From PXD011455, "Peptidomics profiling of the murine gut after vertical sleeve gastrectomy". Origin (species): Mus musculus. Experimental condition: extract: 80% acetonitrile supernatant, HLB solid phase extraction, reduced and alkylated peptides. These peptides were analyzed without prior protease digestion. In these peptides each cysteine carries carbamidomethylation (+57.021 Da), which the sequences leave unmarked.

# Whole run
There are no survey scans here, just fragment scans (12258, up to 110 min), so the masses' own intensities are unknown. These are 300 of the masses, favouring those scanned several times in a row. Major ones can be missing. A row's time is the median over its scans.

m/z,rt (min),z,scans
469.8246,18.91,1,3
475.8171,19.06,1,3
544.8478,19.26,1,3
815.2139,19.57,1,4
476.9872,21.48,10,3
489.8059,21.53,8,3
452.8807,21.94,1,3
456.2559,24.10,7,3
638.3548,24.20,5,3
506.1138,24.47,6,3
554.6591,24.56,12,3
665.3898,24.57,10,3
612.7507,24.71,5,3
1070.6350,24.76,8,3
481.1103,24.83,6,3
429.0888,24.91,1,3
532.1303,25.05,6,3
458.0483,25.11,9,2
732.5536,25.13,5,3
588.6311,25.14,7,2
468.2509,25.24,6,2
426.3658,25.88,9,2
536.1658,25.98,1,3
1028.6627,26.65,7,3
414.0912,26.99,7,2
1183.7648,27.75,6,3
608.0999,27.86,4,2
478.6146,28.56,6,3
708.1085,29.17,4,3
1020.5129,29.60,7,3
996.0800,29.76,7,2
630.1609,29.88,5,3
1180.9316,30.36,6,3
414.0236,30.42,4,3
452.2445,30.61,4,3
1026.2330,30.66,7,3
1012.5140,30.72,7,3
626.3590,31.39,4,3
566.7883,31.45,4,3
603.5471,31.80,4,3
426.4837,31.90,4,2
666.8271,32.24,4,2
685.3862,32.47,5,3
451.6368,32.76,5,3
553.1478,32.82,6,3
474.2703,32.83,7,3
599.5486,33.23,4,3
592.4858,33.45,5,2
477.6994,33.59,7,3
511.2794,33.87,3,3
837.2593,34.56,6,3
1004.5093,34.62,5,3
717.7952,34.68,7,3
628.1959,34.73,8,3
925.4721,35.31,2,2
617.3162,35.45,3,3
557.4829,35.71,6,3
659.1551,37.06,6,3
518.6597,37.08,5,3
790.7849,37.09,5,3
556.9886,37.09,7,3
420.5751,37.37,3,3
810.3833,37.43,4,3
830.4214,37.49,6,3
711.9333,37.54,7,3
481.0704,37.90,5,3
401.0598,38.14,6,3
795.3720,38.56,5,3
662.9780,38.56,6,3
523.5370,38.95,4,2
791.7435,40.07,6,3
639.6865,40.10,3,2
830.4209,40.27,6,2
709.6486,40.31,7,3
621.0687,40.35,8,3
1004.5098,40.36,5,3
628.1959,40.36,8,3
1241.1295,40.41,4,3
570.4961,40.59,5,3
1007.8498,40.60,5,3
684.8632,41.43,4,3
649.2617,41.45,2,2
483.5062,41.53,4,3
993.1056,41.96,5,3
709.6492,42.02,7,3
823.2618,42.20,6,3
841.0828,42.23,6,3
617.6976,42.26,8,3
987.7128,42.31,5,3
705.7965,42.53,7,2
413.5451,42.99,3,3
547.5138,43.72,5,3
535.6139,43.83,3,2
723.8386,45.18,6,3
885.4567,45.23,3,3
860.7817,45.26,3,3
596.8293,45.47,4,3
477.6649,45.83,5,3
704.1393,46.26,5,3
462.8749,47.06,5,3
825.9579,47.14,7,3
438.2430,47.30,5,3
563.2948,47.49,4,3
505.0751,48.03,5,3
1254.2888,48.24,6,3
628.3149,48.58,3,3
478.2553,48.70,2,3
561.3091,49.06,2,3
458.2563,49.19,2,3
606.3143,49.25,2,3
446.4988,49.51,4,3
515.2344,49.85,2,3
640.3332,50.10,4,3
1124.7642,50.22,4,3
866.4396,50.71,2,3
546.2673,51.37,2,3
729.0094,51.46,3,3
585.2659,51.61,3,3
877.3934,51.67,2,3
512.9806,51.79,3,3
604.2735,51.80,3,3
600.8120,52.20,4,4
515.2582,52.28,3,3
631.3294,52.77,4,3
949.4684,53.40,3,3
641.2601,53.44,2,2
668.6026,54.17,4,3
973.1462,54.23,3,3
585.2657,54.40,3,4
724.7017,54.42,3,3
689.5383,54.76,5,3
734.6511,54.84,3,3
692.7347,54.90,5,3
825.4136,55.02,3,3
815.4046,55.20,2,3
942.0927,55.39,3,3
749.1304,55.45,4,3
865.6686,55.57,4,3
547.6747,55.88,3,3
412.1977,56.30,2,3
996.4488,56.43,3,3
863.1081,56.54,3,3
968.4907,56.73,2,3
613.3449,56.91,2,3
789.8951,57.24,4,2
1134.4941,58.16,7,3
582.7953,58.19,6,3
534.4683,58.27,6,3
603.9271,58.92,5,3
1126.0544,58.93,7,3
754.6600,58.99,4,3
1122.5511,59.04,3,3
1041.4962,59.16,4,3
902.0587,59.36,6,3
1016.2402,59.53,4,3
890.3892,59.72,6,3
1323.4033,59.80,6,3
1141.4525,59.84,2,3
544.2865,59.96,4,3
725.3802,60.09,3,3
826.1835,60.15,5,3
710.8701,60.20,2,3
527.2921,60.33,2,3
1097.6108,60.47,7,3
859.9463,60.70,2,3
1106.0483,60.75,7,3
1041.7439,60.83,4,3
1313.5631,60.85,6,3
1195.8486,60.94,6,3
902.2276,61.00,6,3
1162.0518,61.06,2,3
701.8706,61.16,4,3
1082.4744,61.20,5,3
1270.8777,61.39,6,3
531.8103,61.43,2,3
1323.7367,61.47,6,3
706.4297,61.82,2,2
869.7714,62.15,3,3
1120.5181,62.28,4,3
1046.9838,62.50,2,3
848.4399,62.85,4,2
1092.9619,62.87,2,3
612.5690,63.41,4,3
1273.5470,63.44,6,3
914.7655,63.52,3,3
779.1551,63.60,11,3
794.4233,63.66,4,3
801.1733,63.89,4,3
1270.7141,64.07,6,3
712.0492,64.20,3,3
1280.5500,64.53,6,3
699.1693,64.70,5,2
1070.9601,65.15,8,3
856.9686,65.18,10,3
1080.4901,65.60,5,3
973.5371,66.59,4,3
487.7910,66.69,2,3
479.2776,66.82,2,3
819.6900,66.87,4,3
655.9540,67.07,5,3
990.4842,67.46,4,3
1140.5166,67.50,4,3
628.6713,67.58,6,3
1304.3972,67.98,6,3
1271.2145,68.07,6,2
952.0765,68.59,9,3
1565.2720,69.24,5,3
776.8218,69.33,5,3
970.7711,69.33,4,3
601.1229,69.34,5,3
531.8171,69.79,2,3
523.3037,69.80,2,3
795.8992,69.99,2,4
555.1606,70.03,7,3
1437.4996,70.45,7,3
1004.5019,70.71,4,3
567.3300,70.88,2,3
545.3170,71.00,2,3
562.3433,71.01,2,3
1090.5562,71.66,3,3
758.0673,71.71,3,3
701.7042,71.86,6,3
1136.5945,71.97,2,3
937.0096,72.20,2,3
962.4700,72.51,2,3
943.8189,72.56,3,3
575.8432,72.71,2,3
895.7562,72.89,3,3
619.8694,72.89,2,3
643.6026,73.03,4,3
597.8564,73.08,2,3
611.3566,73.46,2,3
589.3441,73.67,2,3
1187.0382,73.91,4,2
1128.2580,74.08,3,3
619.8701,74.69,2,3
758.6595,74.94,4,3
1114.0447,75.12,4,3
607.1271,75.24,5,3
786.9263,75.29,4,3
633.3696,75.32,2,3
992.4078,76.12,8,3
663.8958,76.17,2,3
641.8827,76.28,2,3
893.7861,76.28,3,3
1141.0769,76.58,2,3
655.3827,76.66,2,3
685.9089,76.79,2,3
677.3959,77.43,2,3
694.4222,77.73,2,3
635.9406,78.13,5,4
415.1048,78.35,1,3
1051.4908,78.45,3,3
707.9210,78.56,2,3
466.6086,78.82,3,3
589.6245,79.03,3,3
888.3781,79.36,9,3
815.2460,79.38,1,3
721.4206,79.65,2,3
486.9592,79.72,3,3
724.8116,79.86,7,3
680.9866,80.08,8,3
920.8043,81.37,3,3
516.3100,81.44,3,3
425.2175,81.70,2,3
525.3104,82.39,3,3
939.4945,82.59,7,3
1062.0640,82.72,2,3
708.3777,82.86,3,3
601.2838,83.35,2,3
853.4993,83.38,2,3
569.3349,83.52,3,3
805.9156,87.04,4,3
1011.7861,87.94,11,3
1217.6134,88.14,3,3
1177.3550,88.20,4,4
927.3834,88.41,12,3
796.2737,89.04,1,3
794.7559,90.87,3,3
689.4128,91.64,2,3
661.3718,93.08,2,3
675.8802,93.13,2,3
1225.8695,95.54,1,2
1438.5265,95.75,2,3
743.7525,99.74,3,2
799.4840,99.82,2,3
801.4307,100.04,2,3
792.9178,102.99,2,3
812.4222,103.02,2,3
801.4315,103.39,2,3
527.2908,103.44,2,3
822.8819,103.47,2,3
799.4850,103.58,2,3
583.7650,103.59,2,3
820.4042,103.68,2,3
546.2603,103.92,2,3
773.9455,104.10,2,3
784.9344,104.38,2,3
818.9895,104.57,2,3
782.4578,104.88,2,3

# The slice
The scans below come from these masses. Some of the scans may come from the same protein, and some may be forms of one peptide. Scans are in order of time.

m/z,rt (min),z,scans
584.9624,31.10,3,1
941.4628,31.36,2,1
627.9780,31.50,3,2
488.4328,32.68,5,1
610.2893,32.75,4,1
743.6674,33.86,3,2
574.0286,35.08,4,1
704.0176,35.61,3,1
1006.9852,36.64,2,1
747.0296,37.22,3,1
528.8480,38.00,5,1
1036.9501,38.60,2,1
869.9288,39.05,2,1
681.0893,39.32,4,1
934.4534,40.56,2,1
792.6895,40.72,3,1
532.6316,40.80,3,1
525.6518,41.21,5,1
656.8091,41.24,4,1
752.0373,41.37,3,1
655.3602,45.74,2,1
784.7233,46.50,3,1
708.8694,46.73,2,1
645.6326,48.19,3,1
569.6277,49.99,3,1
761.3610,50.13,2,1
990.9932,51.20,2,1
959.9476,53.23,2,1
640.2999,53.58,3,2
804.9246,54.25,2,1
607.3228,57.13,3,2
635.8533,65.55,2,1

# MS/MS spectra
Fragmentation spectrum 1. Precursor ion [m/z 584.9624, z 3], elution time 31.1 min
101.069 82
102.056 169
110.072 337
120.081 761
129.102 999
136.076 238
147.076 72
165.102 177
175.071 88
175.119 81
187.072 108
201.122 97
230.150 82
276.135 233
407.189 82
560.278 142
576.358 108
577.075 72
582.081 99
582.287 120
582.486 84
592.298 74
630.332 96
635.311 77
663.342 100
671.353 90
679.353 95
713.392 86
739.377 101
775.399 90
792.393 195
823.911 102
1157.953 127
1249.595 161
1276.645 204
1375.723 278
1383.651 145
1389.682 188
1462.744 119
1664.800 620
Peaks accounted for:
m/z 102.056: imm E
m/z 120.081: imm F
m/z 187.072: y2-NH3+
m/z 276.135: b2+
m/z 592.298: b5+
m/z 663.342: b6+
m/z 679.353: b12-H2O++
m/z 739.377: y14++
m/z 775.399: b14++
m/z 792.393: b7+
m/z 823.911: b15-NH3++
m/z 1276.645: b11+
m/z 1375.723: b12+
m/z 1462.744: b13+
Call: FQTKSAELNKEVSSNA
Match probability: 99%
Protein: Keratin, type I cytoskeletal 13 (Krt13, P08730) (or a close relative), a common contaminant

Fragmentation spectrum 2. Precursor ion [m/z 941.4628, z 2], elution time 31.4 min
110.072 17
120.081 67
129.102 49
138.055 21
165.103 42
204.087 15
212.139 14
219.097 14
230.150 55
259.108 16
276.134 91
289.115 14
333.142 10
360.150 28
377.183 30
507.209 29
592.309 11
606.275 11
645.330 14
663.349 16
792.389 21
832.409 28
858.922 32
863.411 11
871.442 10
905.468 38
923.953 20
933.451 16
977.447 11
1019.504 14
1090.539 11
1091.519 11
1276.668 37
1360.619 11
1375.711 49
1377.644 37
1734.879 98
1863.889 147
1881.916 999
Compared with scan 1, this peptide measures about 129.05 Da heavier. Shared peaks include that scan's b2+, b5+, b6+, b7+, b11+ and b12+.
Peaks accounted for:
m/z 120.081: imm F
m/z 219.097: y2+
m/z 259.108: b2-NH3+
m/z 276.134: b2+
m/z 289.115: int. SSN
m/z 333.142: y3+
m/z 360.150: b3-NH3+
m/z 377.183: b3+
m/z 507.209: y5+
m/z 592.309: b5+
m/z 606.275: y6+
m/z 645.330: b6-H2O+
m/z 663.349: b6+
m/z 792.389: b7+
m/z 832.409: b15++
m/z 858.922: b16-H2O++
m/z 863.411: y8+
m/z 905.468: b8+
m/z 977.447: y9+
m/z 1019.504: b9+
m/z 1090.539: y10+
m/z 1276.668: b11+
m/z 1360.619: y13-NH3+
m/z 1375.711: b12+
m/z 1377.644: y13+
m/z 1734.879: b16+
m/z 1881.916: parent+
Call: FQTKSAELNKEVSSNAE
Match probability: 99%
Protein: Keratin, type I cytoskeletal 13 (Krt13, P08730) (or a close relative), a common contaminant

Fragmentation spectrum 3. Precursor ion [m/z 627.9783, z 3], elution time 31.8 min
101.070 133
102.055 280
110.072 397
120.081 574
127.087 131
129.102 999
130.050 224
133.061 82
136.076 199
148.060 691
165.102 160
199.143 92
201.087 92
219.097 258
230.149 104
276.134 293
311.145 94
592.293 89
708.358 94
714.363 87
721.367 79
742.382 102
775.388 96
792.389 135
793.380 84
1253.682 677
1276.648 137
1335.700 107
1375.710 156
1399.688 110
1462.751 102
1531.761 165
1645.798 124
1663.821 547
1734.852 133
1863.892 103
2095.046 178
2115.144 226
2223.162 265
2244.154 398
The same neutral mass as scan 2, in a different charge state and at about the same time. Recurring here: scan 2's b2+, b7+, b11+, b12+, b16+ and y2+.
Peaks accounted for:
m/z 101.070: imm Q
m/z 102.055: imm E
m/z 120.081: imm F
m/z 130.050: y1-H2O+
m/z 148.060: y1+
m/z 201.087: y2-H2O+
m/z 219.097: y2+
m/z 230.149: int. TK
m/z 276.134: b2+
m/z 775.388: b14++
m/z 792.389: b7+
m/z 1276.648: b11+
m/z 1375.710: b12+
m/z 1462.751: b13+
m/z 1531.761: b14-H2O+
m/z 1645.798: b15-H2O+
m/z 1663.821: b15+
m/z 1734.852: b16+
Call: FQTKSAELNKEVSSNAE
Match probability: 99%
Protein: Keratin, type I cytoskeletal 13 (Krt13, P08730) (or a close relative), a common contaminant

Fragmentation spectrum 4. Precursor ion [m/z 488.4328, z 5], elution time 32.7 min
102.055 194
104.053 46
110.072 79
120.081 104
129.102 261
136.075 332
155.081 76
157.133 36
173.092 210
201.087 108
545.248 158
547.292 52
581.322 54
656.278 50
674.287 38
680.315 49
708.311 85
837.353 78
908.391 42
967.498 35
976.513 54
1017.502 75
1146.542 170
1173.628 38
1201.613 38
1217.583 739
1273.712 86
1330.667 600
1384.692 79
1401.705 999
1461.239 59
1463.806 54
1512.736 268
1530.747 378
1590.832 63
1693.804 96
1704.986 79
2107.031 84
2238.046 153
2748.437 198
Peaks accounted for:
m/z 102.055: imm E
m/z 104.053: imm M
m/z 136.075: imm Y
m/z 173.092: a2+
m/z 201.087: b2+
m/z 545.248: int. MREQ
m/z 908.391: b7+
m/z 1017.502: y8+
m/z 1146.542: y9+
m/z 1217.583: y10+
m/z 1330.667: y11+
m/z 1401.705: y12+
m/z 1512.736: y13-H2O+
m/z 1530.747: y13+
m/z 1693.804: y14+
m/z 2238.046: y18+
Call: AEMREQYEALAEKNRRDAEE
Match probability: 90%
Protein: Keratin, type I cytoskeletal 13 (Krt13, P08730) (or a close relative), a common contaminant

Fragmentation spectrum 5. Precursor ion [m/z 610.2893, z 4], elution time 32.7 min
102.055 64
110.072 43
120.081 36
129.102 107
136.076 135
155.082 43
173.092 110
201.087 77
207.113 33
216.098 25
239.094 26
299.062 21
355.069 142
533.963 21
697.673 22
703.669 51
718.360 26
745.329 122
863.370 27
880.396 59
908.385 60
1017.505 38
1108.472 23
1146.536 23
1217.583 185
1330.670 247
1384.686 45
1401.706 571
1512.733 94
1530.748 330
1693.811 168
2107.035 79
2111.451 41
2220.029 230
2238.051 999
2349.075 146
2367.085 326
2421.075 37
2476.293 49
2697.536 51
Same neutral mass as scan 4, in a different charge state and at about the same time. The peaks in common include scan 4's b7+, y8+, y10+, y11+, y12+, y13+, y14+ and y18+.
Peaks accounted for:
m/z 102.055: imm E
m/z 136.076: imm Y
m/z 173.092: a2+
m/z 201.087: b2+
m/z 697.673: b17+++
m/z 745.329: b6+
m/z 880.396: a7+
m/z 908.385: b7+
m/z 1017.505: y8+
m/z 1108.472: b9+
m/z 1217.583: y10+
m/z 1330.670: y11+
m/z 1384.686: y12-NH3+
m/z 1401.706: y12+
m/z 1512.733: y13-H2O+
m/z 1530.748: y13+
m/z 1693.811: y14+
m/z 2220.029: y18-H2O+
m/z 2238.051: y18+
m/z 2349.075: y19-H2O+
m/z 2367.085: y19+
Call: AEMREQYEALAEKNRRDAEE
Match probability: 99%
Protein: Keratin, type I cytoskeletal 13 (Krt13, P08730) (or a close relative), a common contaminant

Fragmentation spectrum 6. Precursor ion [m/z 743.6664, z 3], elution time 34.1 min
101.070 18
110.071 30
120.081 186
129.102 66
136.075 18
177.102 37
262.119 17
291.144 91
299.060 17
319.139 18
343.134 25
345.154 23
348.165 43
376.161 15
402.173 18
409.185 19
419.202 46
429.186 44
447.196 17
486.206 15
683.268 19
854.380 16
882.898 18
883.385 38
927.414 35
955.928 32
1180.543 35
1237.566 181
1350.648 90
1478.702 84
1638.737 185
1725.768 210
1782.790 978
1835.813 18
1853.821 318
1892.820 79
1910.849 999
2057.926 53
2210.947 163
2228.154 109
Peaks accounted for:
m/z 101.070: imm Q
m/z 120.081: imm F
m/z 262.119: int. GGF
m/z 291.144: a4+
m/z 319.139: b4+
m/z 348.165: a5+
m/z 376.161: b5+
m/z 419.202: a6+
m/z 429.186: b6-H2O+
m/z 447.196: b6+
m/z 486.206: b7-H2O+
m/z 683.268: y6+
m/z 854.380: y16-H2O++
m/z 882.898: y17-H2O++
m/z 883.385: y17-NH3++
m/z 927.414: y18++
m/z 955.928: y19++
m/z 1180.543: y11+
m/z 1237.566: y12+
m/z 1350.648: y13+
m/z 1478.702: y14+
m/z 1638.737: y15+
m/z 1725.768: y16+
m/z 1782.790: y17+
m/z 1835.813: y18-H2O+
m/z 1853.821: y18+
m/z 1892.820: y19-H2O+
m/z 1910.849: y19+
m/z 2057.926: y20+
Call: GGGFGAGSCQLGGGRNISSCSSR
Match probability: 99%
Protein: Keratin, type I cytoskeletal 13 (Krt13, P08730) (or a close relative), a common contaminant

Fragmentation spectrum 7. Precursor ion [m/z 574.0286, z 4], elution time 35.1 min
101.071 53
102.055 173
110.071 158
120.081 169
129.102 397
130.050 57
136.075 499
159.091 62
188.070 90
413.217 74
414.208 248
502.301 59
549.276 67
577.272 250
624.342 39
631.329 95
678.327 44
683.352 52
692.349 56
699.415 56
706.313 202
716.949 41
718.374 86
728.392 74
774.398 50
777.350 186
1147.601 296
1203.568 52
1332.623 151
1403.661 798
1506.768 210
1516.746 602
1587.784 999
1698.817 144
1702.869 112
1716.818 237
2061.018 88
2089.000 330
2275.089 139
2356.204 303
Peaks accounted for:
m/z 101.071: imm Q
m/z 102.055: imm E
m/z 136.075: imm Y
m/z 159.091: imm W
m/z 414.208: b3+
m/z 549.276: a4+
m/z 577.272: b4+
m/z 706.313: b5+
m/z 777.350: b6+
m/z 1332.623: y10+
m/z 1403.661: y11+
m/z 1516.746: y12+
m/z 1587.784: y13+
m/z 1698.817: y14-H2O+
m/z 1716.818: y14+
m/z 2089.000: b17+
Call: REQYEALAEKNRRDAEEW
Match probability: 90%
Protein: Keratin, type I cytoskeletal 13 (Krt13, P08730) (or a close relative), a common contaminant

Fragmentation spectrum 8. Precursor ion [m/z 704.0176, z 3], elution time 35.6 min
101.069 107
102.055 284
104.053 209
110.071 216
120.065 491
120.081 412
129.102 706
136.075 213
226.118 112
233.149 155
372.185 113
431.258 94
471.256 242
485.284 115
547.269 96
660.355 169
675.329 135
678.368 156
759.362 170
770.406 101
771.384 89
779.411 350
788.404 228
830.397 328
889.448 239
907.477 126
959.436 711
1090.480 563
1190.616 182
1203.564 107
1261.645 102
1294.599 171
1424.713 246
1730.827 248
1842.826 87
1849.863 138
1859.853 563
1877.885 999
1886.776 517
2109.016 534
Peaks accounted for:
m/z 102.055: y1-H2O+
m/z 104.053: imm M
m/z 120.065: y1+
m/z 226.118: b2-NH3+
m/z 233.149: y2+
m/z 372.185: b3+
m/z 471.256: b4+
m/z 660.355: y6-H2O+
m/z 678.368: y6+
m/z 759.362: b7+
m/z 779.411: y7+
m/z 830.397: b8+
m/z 907.477: y8+
m/z 959.436: b9+
m/z 1090.480: b10+
m/z 1203.564: b11+
m/z 1730.827: b16-H2O+
m/z 1877.885: b17+
Call: NKEVSSNAEMIQTSKTEIT
Match probability: 98%
Protein: Keratin, type I cytoskeletal 13 (Krt13, P08730) (or a close relative), a common contaminant

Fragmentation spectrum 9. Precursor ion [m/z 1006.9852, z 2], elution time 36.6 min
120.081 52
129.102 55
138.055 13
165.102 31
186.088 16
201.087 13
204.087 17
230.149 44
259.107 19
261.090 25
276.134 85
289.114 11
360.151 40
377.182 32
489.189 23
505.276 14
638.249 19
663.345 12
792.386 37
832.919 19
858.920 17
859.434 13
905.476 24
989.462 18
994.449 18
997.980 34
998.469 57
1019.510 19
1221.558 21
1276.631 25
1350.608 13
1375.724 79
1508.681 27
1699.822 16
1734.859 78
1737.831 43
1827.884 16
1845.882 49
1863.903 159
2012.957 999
Compared with scan 3, the neutral mass is about 131.04 Da heavier. Recurring here: that scan's b2+, b7+, b11+, b12+ and b16+.
Peaks accounted for:
m/z 120.081: imm F
m/z 186.088: int. NA
m/z 201.087: int. AE
m/z 230.149: int. TK
m/z 259.107: b2-NH3+
m/z 261.090: y2-H2O+
m/z 276.134: b2+
m/z 289.114: int. SSN
m/z 360.151: b3-NH3+
m/z 377.182: b3+
m/z 505.276: b4+
m/z 638.249: y6+
m/z 663.345: b6+
m/z 792.386: b7+
m/z 858.920: b16-H2O++
m/z 859.434: b16-NH3++
m/z 905.476: b8+
m/z 994.449: y9+
m/z 997.980: parent-H2O++
m/z 998.469: parent-NH3++
m/z 1019.510: b9+
m/z 1221.558: y11+
m/z 1276.631: b11+
m/z 1350.608: y12+
m/z 1375.724: b12+
m/z 1508.681: y14+
m/z 1734.859: b16+
m/z 1737.831: y16+
m/z 1845.882: b17-H2O+
m/z 1863.903: b17+
m/z 2012.957: parent+
Call: FQTKSAELNKEVSSNAEM
Match probability: 99%
Protein: Keratin, type I cytoskeletal 13 (Krt13, P08730) (or a close relative), a common contaminant

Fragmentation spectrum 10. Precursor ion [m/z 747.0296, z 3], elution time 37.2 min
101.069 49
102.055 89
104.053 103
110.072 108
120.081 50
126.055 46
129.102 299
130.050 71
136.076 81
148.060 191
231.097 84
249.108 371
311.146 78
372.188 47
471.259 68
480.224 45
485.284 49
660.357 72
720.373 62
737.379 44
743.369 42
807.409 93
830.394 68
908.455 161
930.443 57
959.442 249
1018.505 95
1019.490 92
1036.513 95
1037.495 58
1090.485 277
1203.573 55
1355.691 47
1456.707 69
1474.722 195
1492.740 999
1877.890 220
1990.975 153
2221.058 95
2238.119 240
Against scan 8, this peptide measures about 129.04 Da heavier. The peaks in common include that scan's b3+, b4+, b8+, b9+, b10+, b11+ and b17+. Moved by the same mass: scan 8's y1+ to 249.108 (y2+ here), y6+ to 807.409 (y7+ here), y7+ to 908.455 (y8+ here), y8+ to 1036.513 (y9+ here).
Peaks accounted for:
m/z 101.069: imm Q
m/z 102.055: imm E
m/z 104.053: imm M
m/z 130.050: y1-H2O+
m/z 148.060: y1+
m/z 231.097: y2-H2O+
m/z 249.108: y2+
m/z 372.188: b3+
m/z 471.259: b4+
m/z 480.224: b9++
m/z 720.373: y6+
m/z 807.409: y7+
m/z 830.394: b8+
m/z 908.455: y8+
m/z 930.443: b17-H2O++
m/z 959.442: b9+
m/z 1018.505: y9-H2O+
m/z 1019.490: y9-NH3+
m/z 1036.513: y9+
m/z 1090.485: b10+
m/z 1203.573: b11+
m/z 1877.890: b17+
m/z 1990.975: b18+
Call: NKEVSSNAEMIQTSKTEITE
Match probability: 98%
Protein: Keratin, type I cytoskeletal 13 (Krt13, P08730) (or a close relative), a common contaminant

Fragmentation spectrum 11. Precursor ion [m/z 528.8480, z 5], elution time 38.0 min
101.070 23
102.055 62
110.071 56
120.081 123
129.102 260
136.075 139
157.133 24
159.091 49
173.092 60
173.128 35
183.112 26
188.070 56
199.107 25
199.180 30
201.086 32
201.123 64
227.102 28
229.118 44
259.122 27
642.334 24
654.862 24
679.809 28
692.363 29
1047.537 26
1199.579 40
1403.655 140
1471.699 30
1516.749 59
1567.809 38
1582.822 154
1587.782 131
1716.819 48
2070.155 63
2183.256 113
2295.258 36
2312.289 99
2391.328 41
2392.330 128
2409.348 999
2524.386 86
Relative to scan 7, the neutral mass is about 347.12 Da heavier. Recurring here: scan 7's y11+, y12+, y13+ and y14+.
Peaks accounted for:
m/z 101.070: imm Q
m/z 102.055: imm E
m/z 136.075: imm Y
m/z 159.091: imm W
m/z 173.092: a2+
m/z 201.086: b2+
m/z 1403.655: y11+
m/z 1516.749: y12+
m/z 1587.782: y13+
m/z 1716.819: y14+
Call: AEM[Oxidation]REQYEALAEKNRRDAEEW
Match probability: 90%
Protein: Keratin, type I cytoskeletal 13 (Krt13, P08730) (or a close relative), a common contaminant

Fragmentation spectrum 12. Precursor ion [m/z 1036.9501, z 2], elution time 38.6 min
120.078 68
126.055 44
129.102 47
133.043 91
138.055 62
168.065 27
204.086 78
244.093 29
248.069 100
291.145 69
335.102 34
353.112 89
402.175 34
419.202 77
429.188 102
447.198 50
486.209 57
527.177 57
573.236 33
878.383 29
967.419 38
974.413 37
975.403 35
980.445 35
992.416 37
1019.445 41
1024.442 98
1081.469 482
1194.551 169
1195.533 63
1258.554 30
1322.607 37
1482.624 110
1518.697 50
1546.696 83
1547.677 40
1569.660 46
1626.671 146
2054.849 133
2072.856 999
Relative to scan 6, this peptide measures about 156.09 Da lighter. The peaks in common include scan 6's b6+. Shifted by that mass: that scan's y6+ to 527.177 (y5+ here), y11+ to 1024.442 (y10+ here), y12+ to 1081.469 (y11+ here), y13+ to 1194.551 (y12+ here), y14+ to 1322.607 (y13+ here).
Peaks accounted for:
m/z 120.078: imm F
m/z 133.043: imm C(cam)
m/z 248.069: int. SC
m/z 335.102: y3-H2O+
m/z 353.112: y3+
m/z 402.175: int. CQL
m/z 419.202: a6+
m/z 429.188: b6-H2O+
m/z 447.198: b6+
m/z 486.209: b7-H2O+
m/z 527.177: y5+
m/z 573.236: b8-H2O+
m/z 967.419: y9+
m/z 974.413: b11-H2O+
m/z 975.403: b11-NH3+
m/z 992.416: b11+
m/z 1024.442: y10+
m/z 1081.469: y11+
m/z 1194.551: y12+
m/z 1322.607: y13+
m/z 1482.624: y14+
m/z 1546.696: b17+
m/z 1569.660: y15+
m/z 1626.671: y16+
Call: GGGFGAGSCQLGGGRNISSCSS
Match probability: 90%
Protein: Keratin, type I cytoskeletal 13 (Krt13, P08730) (or a close relative), a common contaminant

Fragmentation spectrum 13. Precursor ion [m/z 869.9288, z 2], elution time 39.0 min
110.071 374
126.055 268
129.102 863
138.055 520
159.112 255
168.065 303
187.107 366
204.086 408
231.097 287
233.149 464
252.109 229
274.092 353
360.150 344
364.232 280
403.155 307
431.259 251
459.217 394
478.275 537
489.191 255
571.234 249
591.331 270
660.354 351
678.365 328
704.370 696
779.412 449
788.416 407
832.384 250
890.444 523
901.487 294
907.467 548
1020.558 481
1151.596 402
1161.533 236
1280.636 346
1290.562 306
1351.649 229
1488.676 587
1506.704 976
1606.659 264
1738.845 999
Compared with scan 8, this peptide measures about 371.19 Da lighter. Recurring here: that scan's y2+, y6+, y7+ and y8+. Moved by the same mass: scan 8's b8+ to 459.217 (b5+ here), b11+ to 832.384 (b8+ here), b17+ to 1506.704 (b14+ here).
Peaks accounted for:
m/z 159.112: a2+
m/z 187.107: b2+
m/z 231.097: int. TE
m/z 233.149: y2+
m/z 360.150: int. SSNA
m/z 459.217: b5+
m/z 571.234: b6-NH3+
m/z 591.331: y5+
m/z 660.354: y6-H2O+
m/z 678.365: y6+
m/z 779.412: y7+
m/z 832.384: b8+
m/z 890.444: y8-NH3+
m/z 907.467: y8+
m/z 1020.558: y9+
m/z 1151.596: y10+
m/z 1280.636: y11+
m/z 1506.704: b14+
m/z 1738.845: parent+
Call: VSSNAEMIQTSKTEIT
Match probability: 99%
Protein: Keratin, type I cytoskeletal 13 (Krt13, P08730) (or a close relative), a common contaminant

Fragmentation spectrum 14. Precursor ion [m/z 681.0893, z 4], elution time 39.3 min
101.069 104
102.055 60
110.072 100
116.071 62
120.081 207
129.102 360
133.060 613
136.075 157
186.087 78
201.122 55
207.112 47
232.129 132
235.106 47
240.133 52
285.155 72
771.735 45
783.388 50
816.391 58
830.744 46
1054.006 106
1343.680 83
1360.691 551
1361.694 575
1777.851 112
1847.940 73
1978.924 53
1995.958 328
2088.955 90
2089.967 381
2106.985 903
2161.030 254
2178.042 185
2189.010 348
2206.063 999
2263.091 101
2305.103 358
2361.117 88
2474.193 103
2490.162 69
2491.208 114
Peaks accounted for:
m/z 101.069: imm Q
m/z 102.055: imm E
m/z 110.072: imm H
m/z 120.081: imm F
m/z 133.060: y1+
m/z 136.075: imm Y
m/z 186.087: int. GQ
m/z 207.112: a2+
m/z 232.129: y2+
m/z 235.106: b2+
m/z 285.155: int. VGQ
m/z 830.744: b21+++
m/z 1054.006: b17++
m/z 1777.851: b14+
m/z 1978.924: b16+
m/z 2088.955: b17-H2O+
m/z 2089.967: b17-NH3+
m/z 2106.985: b17+
m/z 2189.010: b18-NH3+
m/z 2206.063: b18+
m/z 2305.103: b19+
m/z 2490.162: b21+
Call: AYLKKNHEEEMKEFSNQVVGQVN
Match probability: 90%
Protein: Keratin, type I cytoskeletal 13 (Krt13, P08730) (or a close relative), a common contaminant

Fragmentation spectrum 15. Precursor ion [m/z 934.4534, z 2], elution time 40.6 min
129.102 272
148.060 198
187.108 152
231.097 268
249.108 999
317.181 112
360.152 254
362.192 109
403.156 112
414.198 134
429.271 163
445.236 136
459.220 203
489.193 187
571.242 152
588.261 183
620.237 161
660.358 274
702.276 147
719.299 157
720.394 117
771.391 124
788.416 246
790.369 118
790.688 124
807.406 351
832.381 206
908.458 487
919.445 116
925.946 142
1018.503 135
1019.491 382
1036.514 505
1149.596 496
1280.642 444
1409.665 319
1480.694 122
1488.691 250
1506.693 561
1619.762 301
Against scan 13, the neutral mass is about 129.05 Da heavier. Recurring here: that scan's b2+, b5+, b8+ and b14+. Shifted by that mass: that scan's y2+ to 362.192 (y3+ here), y6+ to 807.406 (y7+ here), y7+ to 908.458 (y8+ here), y8+ to 1036.514 (y9+ here), y9+ to 1149.596 (y10+ here).
Peaks accounted for:
m/z 148.060: y1+
m/z 187.108: b2+
m/z 231.097: y2-H2O+
m/z 249.108: y2+
m/z 317.181: int. TSK
m/z 360.152: int. SSNA
m/z 362.192: y3+
m/z 459.220: b5+
m/z 571.242: b6-NH3+
m/z 588.261: b6+
m/z 702.276: b7-NH3+
m/z 719.299: b7+
m/z 790.369: y7-NH3+
m/z 807.406: y7+
m/z 832.381: b8+
m/z 908.458: y8+
m/z 925.946: parent-NH3++
m/z 1018.503: y9-H2O+
m/z 1019.491: y9-NH3+
m/z 1036.514: y9+
m/z 1149.596: y10+
m/z 1280.642: y11+
m/z 1409.665: y12+
m/z 1480.694: y13+
m/z 1488.691: b14-H2O+
m/z 1506.693: b14+
Call: VSSNAEMIQTSKTEITE
Match probability: 99%
Protein: Keratin, type I cytoskeletal 13 (Krt13, P08730) (or a close relative), a common contaminant

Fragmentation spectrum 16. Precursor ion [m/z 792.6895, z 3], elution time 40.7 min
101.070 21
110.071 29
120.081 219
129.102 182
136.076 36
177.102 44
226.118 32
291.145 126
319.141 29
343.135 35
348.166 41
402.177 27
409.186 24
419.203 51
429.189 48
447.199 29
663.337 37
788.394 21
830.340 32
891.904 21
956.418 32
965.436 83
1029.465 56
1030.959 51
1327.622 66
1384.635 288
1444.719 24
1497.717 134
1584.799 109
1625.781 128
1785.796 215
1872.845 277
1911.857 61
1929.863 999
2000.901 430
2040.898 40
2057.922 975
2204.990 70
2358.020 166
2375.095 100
Relative to scan 6, the neutral mass is about 147.07 Da heavier. The peaks in common include that scan's b4+ and b6+. Moved by the same mass: that scan's y6+ to 830.340 (y7+ here), y11+ to 1327.622 (y12+ here), y12+ to 1384.635 (y13+ here), y13+ to 1497.717 (y14+ here), y14+ to 1625.781 (y15+ here).
Peaks accounted for:
m/z 101.070: imm Q
m/z 120.081: imm F
m/z 291.145: a4+
m/z 319.141: b4+
m/z 419.203: a6+
m/z 429.189: b6-H2O+
m/z 447.199: b6+
m/z 830.340: y7+
m/z 965.436: y18++
m/z 1029.465: y20++
m/z 1327.622: y12+
m/z 1384.635: y13+
m/z 1497.717: y14+
m/z 1625.781: y15+
m/z 1785.796: y16+
m/z 1872.845: y17+
m/z 1911.857: y18-H2O+
m/z 1929.863: y18+
m/z 2000.901: y19+
m/z 2040.898: y20-NH3+
m/z 2057.922: y20+
m/z 2204.990: y21+
Call: GGGFGAGSCQLGGGRNISSCSSRF
Match probability: 90%
Protein: Keratin, type I cytoskeletal 13 (Krt13, P08730) (or a close relative), a common contaminant

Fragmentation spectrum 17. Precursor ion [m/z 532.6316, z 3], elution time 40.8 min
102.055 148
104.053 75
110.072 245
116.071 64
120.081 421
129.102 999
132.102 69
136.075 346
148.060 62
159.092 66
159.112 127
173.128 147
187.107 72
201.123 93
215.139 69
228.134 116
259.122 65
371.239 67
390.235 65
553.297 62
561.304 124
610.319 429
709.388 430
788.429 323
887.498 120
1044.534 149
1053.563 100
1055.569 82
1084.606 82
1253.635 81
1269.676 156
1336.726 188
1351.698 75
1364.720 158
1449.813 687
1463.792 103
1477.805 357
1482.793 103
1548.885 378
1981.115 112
Peaks accounted for:
m/z 120.081: imm F
m/z 129.102: y1-H2O+
m/z 136.075: imm Y
m/z 187.107: y3-NH3++
m/z 228.134: b2+
m/z 390.235: y3+
m/z 553.297: y4+
m/z 610.319: y5+
m/z 709.388: y6+
m/z 788.429: b7+
m/z 887.498: b8+
m/z 1269.676: y11+
m/z 1482.793: y13+
Call: INVKFDAVVGYKDK
Match probability: 99%
Protein: Estradiol 17-beta-dehydrogenase 11 (Hsd17b11, Q9EQ06)

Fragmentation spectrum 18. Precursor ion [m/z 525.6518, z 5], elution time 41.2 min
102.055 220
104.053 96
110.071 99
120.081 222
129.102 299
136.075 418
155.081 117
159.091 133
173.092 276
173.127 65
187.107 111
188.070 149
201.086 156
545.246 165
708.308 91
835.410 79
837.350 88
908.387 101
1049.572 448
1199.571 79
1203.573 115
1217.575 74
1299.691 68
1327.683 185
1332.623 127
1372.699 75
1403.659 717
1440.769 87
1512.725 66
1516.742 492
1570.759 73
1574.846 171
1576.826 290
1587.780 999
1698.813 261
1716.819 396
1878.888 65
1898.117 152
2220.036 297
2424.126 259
Compared with scan 11, the neutral mass is about 15.98 Da lighter. Recurring here: that scan's b2+, y11+, y12+, y13+ and y14+.
Peaks accounted for:
m/z 102.055: imm E
m/z 104.053: imm M
m/z 136.075: imm Y
m/z 159.091: imm W
m/z 173.092: a2+
m/z 201.086: b2+
m/z 545.246: int. MREQ
m/z 908.387: b7+
m/z 1203.573: y9+
m/z 1332.623: y10+
m/z 1403.659: y11+
m/z 1516.742: y12+
m/z 1570.759: y13-NH3+
m/z 1587.780: y13+
m/z 1698.813: y14-H2O+
m/z 1716.819: y14+
m/z 2424.126: y19+
Call: AEMREQYEALAEKNRRDAEEW
Match probability: 90%
Protein: Keratin, type I cytoskeletal 13 (Krt13, P08730) (or a close relative), a common contaminant

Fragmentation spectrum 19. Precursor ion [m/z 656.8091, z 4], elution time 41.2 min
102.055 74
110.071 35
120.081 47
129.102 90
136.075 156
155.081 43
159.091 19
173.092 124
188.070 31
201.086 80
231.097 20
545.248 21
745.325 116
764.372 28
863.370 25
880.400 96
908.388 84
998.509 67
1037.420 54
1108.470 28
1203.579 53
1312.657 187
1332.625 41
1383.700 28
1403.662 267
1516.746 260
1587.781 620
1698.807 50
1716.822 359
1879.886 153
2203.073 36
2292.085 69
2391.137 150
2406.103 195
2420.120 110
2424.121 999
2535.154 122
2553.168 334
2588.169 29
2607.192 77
The same neutral mass as scan 18, at another charge and at about the same time. The peaks in common include that scan's b7+, y9+, y10+, y11+, y12+, y13+, y14+ and y19+.
Peaks accounted for:
m/z 102.055: imm E
m/z 136.075: imm Y
m/z 159.091: imm W
m/z 173.092: a2+
m/z 201.086: b2+
m/z 545.248: int. MREQ
m/z 745.325: b6+
m/z 880.400: a7+
m/z 908.388: b7+
m/z 1108.470: b9+
m/z 1203.579: y9+
m/z 1332.625: y10+
m/z 1403.662: y11+
m/z 1516.746: y12+
m/z 1587.781: y13+
m/z 1698.807: y14-H2O+
m/z 1716.822: y14+
m/z 1879.886: y15+
m/z 2406.103: y19-H2O+
m/z 2420.120: b20+
m/z 2424.121: y19+
m/z 2535.154: y20-H2O+
m/z 2553.168: y20+
Call: AEMREQYEALAEKNRRDAEEW
Match probability: 99%
Protein: Keratin, type I cytoskeletal 13 (Krt13, P08730) (or a close relative), a common contaminant

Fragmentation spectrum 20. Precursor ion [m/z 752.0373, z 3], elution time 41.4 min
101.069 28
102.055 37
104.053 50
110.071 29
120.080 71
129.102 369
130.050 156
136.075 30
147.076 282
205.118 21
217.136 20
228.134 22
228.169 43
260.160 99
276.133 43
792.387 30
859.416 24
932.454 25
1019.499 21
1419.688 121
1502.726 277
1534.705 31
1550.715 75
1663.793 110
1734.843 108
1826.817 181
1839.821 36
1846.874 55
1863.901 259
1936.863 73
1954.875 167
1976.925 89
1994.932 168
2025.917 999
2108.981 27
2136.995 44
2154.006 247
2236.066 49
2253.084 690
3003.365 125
Against scan 9, the neutral mass is about 241.13 Da heavier. Shared peaks include scan 9's b2+, b7+ and b17+.
Peaks accounted for:
m/z 101.069: imm Q
m/z 102.055: imm E
m/z 104.053: imm M
m/z 120.080: imm F
m/z 130.050: y1-NH3+
m/z 147.076: y1+
m/z 260.160: y2+
m/z 276.133: b2+
m/z 792.387: b7+
m/z 859.416: b16-NH3++
m/z 932.454: b17++
m/z 1846.874: b17-NH3+
m/z 1863.901: b17+
m/z 1976.925: b18-H2O+
m/z 1994.932: b18+
Call: FQTKSAELNKEVSSNAEMIQ
Match probability: 90%
Protein: Keratin, type I cytoskeletal 13 (Krt13, P08730) (or a close relative), a common contaminant

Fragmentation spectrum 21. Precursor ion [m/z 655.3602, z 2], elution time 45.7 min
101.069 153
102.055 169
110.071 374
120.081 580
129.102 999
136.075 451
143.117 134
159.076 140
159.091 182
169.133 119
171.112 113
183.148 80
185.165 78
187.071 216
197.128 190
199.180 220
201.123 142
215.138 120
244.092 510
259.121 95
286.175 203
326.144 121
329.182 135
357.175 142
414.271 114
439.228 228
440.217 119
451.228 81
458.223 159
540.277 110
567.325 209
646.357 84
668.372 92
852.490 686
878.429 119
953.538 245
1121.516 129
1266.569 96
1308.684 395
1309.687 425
Peaks accounted for:
m/z 159.076: a2+
m/z 171.112: y2-H2O+
m/z 187.071: b2+
m/z 244.092: b3+
m/z 286.175: y3+
m/z 326.144: int. PNN
m/z 329.182: a4+
m/z 357.175: b4+
m/z 414.271: y4+
m/z 439.228: int. PNNL
m/z 440.217: b5-H2O+
m/z 458.223: b5+
m/z 567.325: int. PNNLK
m/z 646.357: parent-H2O++
m/z 852.490: y8+
m/z 878.429: b9-H2O+
m/z 953.538: y9+
Call: DAGLTPNNLKPVA
Match probability: 99%
Protein: Serotransferrin (Tf, Q921I1)

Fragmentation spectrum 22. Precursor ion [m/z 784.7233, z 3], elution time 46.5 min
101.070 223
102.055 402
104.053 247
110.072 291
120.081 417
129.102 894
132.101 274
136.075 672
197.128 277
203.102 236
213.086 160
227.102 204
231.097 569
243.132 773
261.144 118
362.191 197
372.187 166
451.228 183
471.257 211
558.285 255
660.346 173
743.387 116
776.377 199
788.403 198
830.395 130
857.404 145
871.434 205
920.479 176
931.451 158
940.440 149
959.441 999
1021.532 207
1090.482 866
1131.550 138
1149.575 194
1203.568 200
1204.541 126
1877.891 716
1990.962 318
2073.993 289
Against scan 10, the neutral mass is about 113.08 Da heavier. Recurring here: that scan's b3+, b4+, b8+, b9+, b10+, b11+, b17+ and b18+. Shifted by that mass: scan 10's y1+ to 261.144 (y2+ here), y2+ to 362.191 (y3+ here), y7+ to 920.479 (y8+ here), y8+ to 1021.532 (y9+ here).
Peaks accounted for:
m/z 101.070: imm Q
m/z 102.055: imm E
m/z 104.053: imm M
m/z 132.101: y1+
m/z 203.102: int. TE-CO
m/z 213.086: int. TE-H2O
m/z 231.097: int. TE
m/z 243.132: y2-H2O+
m/z 261.144: y2+
m/z 362.191: y3+
m/z 372.187: b3+
m/z 471.257: b4+
m/z 558.285: b5+
m/z 788.403: y14-H2O++
m/z 830.395: b8+
m/z 920.479: y8+
m/z 931.451: a9+
m/z 959.441: b9+
m/z 1021.532: y9+
m/z 1090.482: b10+
m/z 1203.568: b11+
m/z 1877.891: b17+
m/z 1990.962: b18+
m/z 2073.993: b19-H2O+
Call: NKEVSSNAEMIQTSKTEITEL
Match probability: 98%
Protein: Keratin, type I cytoskeletal 13 (Krt13, P08730) (or a close relative), a common contaminant

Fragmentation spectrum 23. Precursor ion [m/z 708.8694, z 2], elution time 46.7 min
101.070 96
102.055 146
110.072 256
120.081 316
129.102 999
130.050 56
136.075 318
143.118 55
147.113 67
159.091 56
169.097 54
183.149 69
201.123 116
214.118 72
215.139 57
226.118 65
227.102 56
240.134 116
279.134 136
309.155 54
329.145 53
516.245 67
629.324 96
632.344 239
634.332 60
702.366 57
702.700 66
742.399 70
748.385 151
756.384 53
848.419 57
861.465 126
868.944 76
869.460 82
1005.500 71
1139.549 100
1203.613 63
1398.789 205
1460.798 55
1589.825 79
Peaks accounted for:
m/z 102.055: y1-H2O+
m/z 214.118: b3+
m/z 215.139: y2-H2O+
m/z 329.145: b4+
m/z 748.385: y7+
m/z 756.384: b9+
m/z 861.465: y8+
m/z 1203.613: y12+
Call: GGVDGGLLSGNEKIT
Match probability: 90%
Protein: Keratin, type I cytoskeletal 13 (Krt13, P08730) (or a close relative), a common contaminant

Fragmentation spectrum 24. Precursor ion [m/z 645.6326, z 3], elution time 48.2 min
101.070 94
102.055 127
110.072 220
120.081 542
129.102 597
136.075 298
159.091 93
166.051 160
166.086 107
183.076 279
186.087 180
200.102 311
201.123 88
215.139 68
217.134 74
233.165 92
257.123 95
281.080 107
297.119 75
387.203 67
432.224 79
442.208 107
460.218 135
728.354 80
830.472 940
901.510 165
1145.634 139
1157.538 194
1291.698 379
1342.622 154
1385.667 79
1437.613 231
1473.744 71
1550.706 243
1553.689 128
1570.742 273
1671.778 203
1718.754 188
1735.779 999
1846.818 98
Peaks accounted for:
m/z 101.070: imm Q
m/z 102.055: imm E
m/z 110.072: imm H
m/z 120.081: imm F
m/z 159.091: imm W
m/z 166.051: y1+
m/z 183.076: b2-NH3+
m/z 186.087: int. QG
m/z 200.102: b2+
m/z 201.123: int. LS
m/z 257.123: b3+
m/z 281.080: y2+
m/z 1157.538: y9-CH4SO+
m/z 1437.613: y11+
m/z 1550.706: y12+
m/z 1671.778: y14-CH4SO+
m/z 1718.754: y14-NH3+
m/z 1735.779: y14+
m/z 1846.818: y15-NH3+
Call: AQGQLSEFWRSHNLDM[Oxidation]
Match probability: 90%
Protein: Cathepsin E (Ctse, P70269)

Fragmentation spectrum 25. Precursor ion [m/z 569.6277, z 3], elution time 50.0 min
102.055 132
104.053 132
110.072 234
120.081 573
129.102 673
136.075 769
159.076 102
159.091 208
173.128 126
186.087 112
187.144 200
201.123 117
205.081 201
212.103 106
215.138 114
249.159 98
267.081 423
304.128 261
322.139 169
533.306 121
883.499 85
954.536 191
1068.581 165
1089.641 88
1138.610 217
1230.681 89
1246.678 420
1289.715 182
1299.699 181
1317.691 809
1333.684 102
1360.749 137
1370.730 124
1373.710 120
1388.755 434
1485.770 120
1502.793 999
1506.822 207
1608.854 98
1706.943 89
Peaks accounted for:
m/z 102.055: imm E
m/z 136.075: imm Y
m/z 159.076: b2+
m/z 186.087: int. AN
m/z 205.081: y2+
m/z 304.128: b3-H2O+
m/z 322.139: b3+
m/z 1246.678: b11+
m/z 1299.699: b12-H2O+
m/z 1360.749: a13+
m/z 1370.730: b13-H2O+
m/z 1388.755: b13+
m/z 1485.770: b14-NH3+
m/z 1502.793: b14+
Call: ASYLDKVRALEAANAD
Match probability: 90%
Protein: Keratin, type I cytoskeletal 13 (Krt13, P08730) (or a close relative), a common contaminant

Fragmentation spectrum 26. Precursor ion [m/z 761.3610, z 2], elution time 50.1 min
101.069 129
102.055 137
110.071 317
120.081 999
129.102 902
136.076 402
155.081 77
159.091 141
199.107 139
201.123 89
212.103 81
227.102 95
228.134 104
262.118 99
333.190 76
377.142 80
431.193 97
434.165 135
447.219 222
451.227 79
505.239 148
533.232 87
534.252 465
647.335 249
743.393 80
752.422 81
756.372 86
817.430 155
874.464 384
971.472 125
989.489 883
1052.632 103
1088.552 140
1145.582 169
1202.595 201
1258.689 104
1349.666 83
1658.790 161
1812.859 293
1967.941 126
Peaks accounted for:
m/z 102.055: imm E
m/z 120.081: imm F
m/z 129.102: y1-H2O+
m/z 201.123: int. LS
m/z 228.134: int. GGL
m/z 262.118: int. FGG
m/z 377.142: b4+
m/z 434.165: b5+
m/z 447.219: y4+
m/z 505.239: a6+
m/z 533.232: b6+
m/z 534.252: y5+
m/z 647.335: y6+
m/z 743.393: y7-NH3+
m/z 817.430: y8+
m/z 874.464: y9+
m/z 971.472: y10-H2O+
m/z 989.489: y10+
m/z 1088.552: y11+
m/z 1145.582: y12+
m/z 1202.595: y13+
m/z 1349.666: y14+
Call: GDFGGVDGGLLSGNEK
Match probability: 99%
Protein: Keratin, type I cytoskeletal 13 (Krt13, P08730) (or a close relative), a common contaminant

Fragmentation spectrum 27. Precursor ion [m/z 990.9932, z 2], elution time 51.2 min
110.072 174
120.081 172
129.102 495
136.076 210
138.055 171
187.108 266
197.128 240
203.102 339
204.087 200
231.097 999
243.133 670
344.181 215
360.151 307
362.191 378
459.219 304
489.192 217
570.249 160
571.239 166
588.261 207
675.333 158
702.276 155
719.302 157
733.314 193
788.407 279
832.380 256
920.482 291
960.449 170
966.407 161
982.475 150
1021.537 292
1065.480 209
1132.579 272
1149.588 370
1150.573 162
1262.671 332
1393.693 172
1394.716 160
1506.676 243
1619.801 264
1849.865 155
Against scan 15, this peptide measures about 113.08 Da heavier. Recurring here: scan 15's b2+, b5+, b6+, b7+ and b8+. Shifted by that mass: scan 15's b14+ to 1619.801 (b15+ here), y2+ to 362.191 (y3+ here), y7+ to 920.482 (y8+ here), y8+ to 1021.537 (y9+ here), y9+ to 1149.588 (y10+ here).
Peaks accounted for:
m/z 187.108: b2+
m/z 203.102: int. TE-CO
m/z 231.097: int. TE
m/z 243.133: y2-H2O+
m/z 344.181: y3-H2O+
m/z 360.151: int. SSNA
m/z 362.191: y3+
m/z 459.219: b5+
m/z 570.249: b6-H2O+
m/z 571.239: b6-NH3+
m/z 588.261: b6+
m/z 702.276: b7-NH3+
m/z 719.302: b7+
m/z 788.407: y14-H2O++
m/z 832.380: b8+
m/z 920.482: y8+
m/z 960.449: b9+
m/z 982.475: parent-NH3++
m/z 1021.537: y9+
m/z 1132.579: y10-NH3+
m/z 1149.588: y10+
m/z 1262.671: y11+
m/z 1619.801: b15+
m/z 1849.865: b17+
Call: VSSNAEMIQTSKTEITEL
Match probability: 99%
Protein: Keratin, type I cytoskeletal 13 (Krt13, P08730) (or a close relative), a common contaminant

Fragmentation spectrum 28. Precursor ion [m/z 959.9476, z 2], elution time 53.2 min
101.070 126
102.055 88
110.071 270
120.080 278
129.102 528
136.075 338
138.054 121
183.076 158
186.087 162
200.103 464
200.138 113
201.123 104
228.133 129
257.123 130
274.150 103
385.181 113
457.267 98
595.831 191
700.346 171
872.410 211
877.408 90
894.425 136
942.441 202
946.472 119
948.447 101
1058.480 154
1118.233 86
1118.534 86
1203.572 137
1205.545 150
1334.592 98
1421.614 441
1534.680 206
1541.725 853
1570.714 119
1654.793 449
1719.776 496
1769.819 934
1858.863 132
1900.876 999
Compared with scan 24, this peptide measures about 16.00 Da lighter. Shared peaks include scan 24's b2+ and b3+. Moved by the same mass: that scan's y11+ to 1421.614, y12+ to 1534.680, y14+ to 1719.776.
Peaks accounted for:
m/z 101.070: imm Q
m/z 102.055: imm E
m/z 110.071: imm H
m/z 120.080: imm F
m/z 183.076: b2-NH3+
m/z 186.087: int. QG
m/z 200.103: b2+
m/z 200.138: int. NL-CO
m/z 201.123: int. LS
m/z 228.133: int. NL
m/z 257.123: b3+
m/z 385.181: b4+
m/z 872.410: y7+
m/z 1058.480: y8+
m/z 1203.572: b10+
m/z 1205.545: y9+
m/z 1334.592: y10+
m/z 1421.614: y11+
m/z 1534.680: y12+
m/z 1541.725: b13+
m/z 1654.793: b14+
m/z 1719.776: y14+
m/z 1769.819: b15+
Call: AQGQLSEFWRSHNLDM
Match probability: 99%
Protein: Cathepsin E (Ctse, P70269)

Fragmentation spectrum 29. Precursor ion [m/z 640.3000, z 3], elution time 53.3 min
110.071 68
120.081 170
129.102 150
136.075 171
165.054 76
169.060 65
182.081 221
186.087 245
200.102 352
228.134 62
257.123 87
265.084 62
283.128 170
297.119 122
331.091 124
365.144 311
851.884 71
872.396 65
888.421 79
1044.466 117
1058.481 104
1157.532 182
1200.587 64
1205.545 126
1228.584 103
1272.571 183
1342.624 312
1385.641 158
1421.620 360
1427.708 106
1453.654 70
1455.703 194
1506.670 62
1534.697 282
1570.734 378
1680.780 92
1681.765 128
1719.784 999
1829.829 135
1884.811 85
The same neutral mass as scan 28, in a different charge state and at about the same time. Recurring here: that scan's b2+, b3+, y7+, y8+, y9+, y11+, y12+ and y14+.
Peaks accounted for:
m/z 110.071: imm H
m/z 120.081: imm F
m/z 186.087: int. QG
m/z 200.102: b2+
m/z 228.134: int. NL
m/z 257.123: b3+
m/z 265.084: y2+
m/z 851.884: y14-NH3++
m/z 872.396: y7+
m/z 1058.481: y8+
m/z 1205.545: y9+
m/z 1421.620: y11+
m/z 1534.697: y12+
m/z 1719.784: y14+
m/z 1829.829: y15-H2O+
Call: AQGQLSEFWRSHNLDM
Match probability: 99%
Protein: Cathepsin E (Ctse, P70269)

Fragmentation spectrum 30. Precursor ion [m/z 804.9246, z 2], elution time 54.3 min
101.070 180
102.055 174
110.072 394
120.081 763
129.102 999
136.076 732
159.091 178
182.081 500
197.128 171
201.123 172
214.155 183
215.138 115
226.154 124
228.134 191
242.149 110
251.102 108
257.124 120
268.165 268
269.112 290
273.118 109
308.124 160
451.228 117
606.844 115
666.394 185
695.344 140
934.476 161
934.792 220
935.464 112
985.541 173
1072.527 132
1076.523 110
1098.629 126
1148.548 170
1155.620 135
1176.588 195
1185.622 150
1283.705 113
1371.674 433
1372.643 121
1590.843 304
Peaks accounted for:
m/z 120.081: imm F
m/z 136.076: imm Y
m/z 182.081: y1+
m/z 228.134: int. IGG
m/z 251.102: y2-H2O+
m/z 268.165: b3-H2O+
m/z 269.112: y2+
m/z 273.118: int. GAGS
m/z 308.124: y3-H2O+
m/z 606.844: b13++
m/z 985.541: b10+
m/z 1098.629: b11+
m/z 1176.588: y13+
m/z 1283.705: b14+
Call: ATLFGPKGVNIGGAGSY
Match probability: 90%
Protein: Cysteine-rich protein 2 (Crip2, Q9DCT8)

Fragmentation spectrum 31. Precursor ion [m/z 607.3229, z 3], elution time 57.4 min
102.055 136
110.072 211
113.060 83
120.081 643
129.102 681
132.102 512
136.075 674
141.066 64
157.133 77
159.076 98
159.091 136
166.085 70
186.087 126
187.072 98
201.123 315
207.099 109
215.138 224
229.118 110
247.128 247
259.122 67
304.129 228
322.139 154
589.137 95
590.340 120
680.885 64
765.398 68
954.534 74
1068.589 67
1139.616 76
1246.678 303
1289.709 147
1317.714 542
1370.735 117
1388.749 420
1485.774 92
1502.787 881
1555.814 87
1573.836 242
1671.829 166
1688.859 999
Against scan 25, the neutral mass is about 113.09 Da heavier. Shared peaks include that scan's b2+, b3+, b11+, b13+ and b14+.
Peaks accounted for:
m/z 102.055: imm E
m/z 132.102: y1+
m/z 136.075: imm Y
m/z 141.066: b2-H2O+
m/z 159.076: b2+
m/z 186.087: int. AN
m/z 187.072: int. AD
m/z 229.118: y2-H2O+
m/z 247.128: y2+
m/z 304.129: b3-H2O+
m/z 322.139: b3+
m/z 1246.678: b11+
m/z 1317.714: b12+
m/z 1370.735: b13-H2O+
m/z 1388.749: b13+
m/z 1485.774: b14-NH3+
m/z 1502.787: b14+
m/z 1555.814: b15-H2O+
m/z 1573.836: b15+
m/z 1671.829: b16-NH3+
m/z 1688.859: b16+
Call: ASYLDKVRALEAANADL
Match probability: 99%
Protein: Keratin, type I cytoskeletal 13 (Krt13, P08730) (or a close relative), a common contaminant

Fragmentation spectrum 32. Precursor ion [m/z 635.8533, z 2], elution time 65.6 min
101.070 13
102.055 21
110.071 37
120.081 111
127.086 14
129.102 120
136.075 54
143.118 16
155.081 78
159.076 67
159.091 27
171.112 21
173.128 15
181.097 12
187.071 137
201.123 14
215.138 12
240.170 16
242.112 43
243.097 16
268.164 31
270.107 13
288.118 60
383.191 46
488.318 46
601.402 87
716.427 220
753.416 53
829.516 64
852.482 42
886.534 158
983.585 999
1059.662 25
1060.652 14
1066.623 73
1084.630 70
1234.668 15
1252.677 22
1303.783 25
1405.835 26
Peaks accounted for:
m/z 127.086: int. PG-CO
m/z 143.118: int. GI-CO
m/z 155.081: int. PG
m/z 159.076: a2+
m/z 171.112: int. GI
m/z 187.071: b2+
m/z 215.138: int. LT
m/z 268.164: int. PGI
m/z 270.107: b3-H2O+
m/z 288.118: b3+
m/z 383.191: int. PGID
m/z 488.318: y4+
m/z 601.402: y5+
m/z 716.427: y6+
m/z 829.516: y7+
m/z 886.534: y8+
m/z 983.585: y9+
m/z 1066.623: y10-H2O+
m/z 1084.630: y10+
Call: DATPGIDLTRVL
Match probability: 99%
Protein: Keratin, type I cytoskeletal 13 (Krt13, P08730) (or a close relative), a common contaminant

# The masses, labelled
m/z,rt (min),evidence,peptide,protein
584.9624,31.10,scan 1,FQTKSAELNKEVSSNA,"Krt13 (or a close relative), a contaminant"
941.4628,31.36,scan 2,FQTKSAELNKEVSSNAE,"Krt13 (or a close relative), a contaminant"
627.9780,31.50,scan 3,FQTKSAELNKEVSSNAE,"Krt13 (or a close relative), a contaminant"
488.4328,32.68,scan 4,AEMREQYEALAEKNRRDAEE,"Krt13 (or a close relative), a contaminant"
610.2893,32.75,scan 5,AEMREQYEALAEKNRRDAEE,"Krt13 (or a close relative), a contaminant"
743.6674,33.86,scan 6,GGGFGAGSCQLGGGRNISSCSSR,"Krt13 (or a close relative), a contaminant"
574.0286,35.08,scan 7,REQYEALAEKNRRDAEEW,"Krt13 (or a close relative), a contaminant"
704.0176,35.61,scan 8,NKEVSSNAEMIQTSKTEIT,"Krt13 (or a close relative), a contaminant"
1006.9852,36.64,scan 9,FQTKSAELNKEVSSNAEM,"Krt13 (or a close relative), a contaminant"
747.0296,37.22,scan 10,NKEVSSNAEMIQTSKTEITE,"Krt13 (or a close relative), a contaminant"
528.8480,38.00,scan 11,AEM[Oxidation]REQYEALAEKNRRDAEEW,"Krt13 (or a close relative), a contaminant"
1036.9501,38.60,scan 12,GGGFGAGSCQLGGGRNISSCSS,"Krt13 (or a close relative), a contaminant"
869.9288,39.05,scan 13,VSSNAEMIQTSKTEIT,"Krt13 (or a close relative), a contaminant"
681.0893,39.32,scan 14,AYLKKNHEEEMKEFSNQVVGQVN,"Krt13 (or a close relative), a contaminant"
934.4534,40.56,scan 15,VSSNAEMIQTSKTEITE,"Krt13 (or a close relative), a contaminant"
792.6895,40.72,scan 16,GGGFGAGSCQLGGGRNISSCSSRF,"Krt13 (or a close relative), a contaminant"
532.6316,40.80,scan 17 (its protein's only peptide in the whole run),INVKFDAVVGYKDK,Hsd17b11 (rests on one peptide)
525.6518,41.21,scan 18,AEMREQYEALAEKNRRDAEEW,"Krt13 (or a close relative), a contaminant"
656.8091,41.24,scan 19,AEMREQYEALAEKNRRDAEEW,"Krt13 (or a close relative), a contaminant"
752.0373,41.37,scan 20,FQTKSAELNKEVSSNAEMIQ,"Krt13 (or a close relative), a contaminant"
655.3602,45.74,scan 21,DAGLTPNNLKPVA,Tf
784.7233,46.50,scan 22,NKEVSSNAEMIQTSKTEITEL,"Krt13 (or a close relative), a contaminant"
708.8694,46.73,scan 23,GGVDGGLLSGNEKIT,"Krt13 (or a close relative), a contaminant"
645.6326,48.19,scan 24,AQGQLSEFWRSHNLDM[Oxidation],Ctse
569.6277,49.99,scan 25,ASYLDKVRALEAANAD,"Krt13 (or a close relative), a contaminant"
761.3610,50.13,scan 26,GDFGGVDGGLLSGNEK,"Krt13 (or a close relative), a contaminant"
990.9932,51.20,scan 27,VSSNAEMIQTSKTEITEL,"Krt13 (or a close relative), a contaminant"
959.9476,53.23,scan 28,AQGQLSEFWRSHNLDM,Ctse
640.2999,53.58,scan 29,AQGQLSEFWRSHNLDM,Ctse
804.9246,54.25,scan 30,ATLFGPKGVNIGGAGSY,Crip2
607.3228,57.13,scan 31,ASYLDKVRALEAANADL,"Krt13 (or a close relative), a contaminant"
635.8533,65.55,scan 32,DATPGIDLTRVL,"Krt13 (or a close relative), a contaminant"

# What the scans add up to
- Scans 1, 2, 3, 4, 5, 6, 7, 8, 9, 10, 11, 12, 13, 14, 15, 16, 18, 19, 20, 22, 23, 25, 26, 27, 31 and 32: 22 peptides of Keratin, type I cytoskeletal 13 (Krt13, P08730), a common contaminant. These scans cover residues 13-36, 82-99, 108-124, 229-251 and 255-316 of its 437 residues.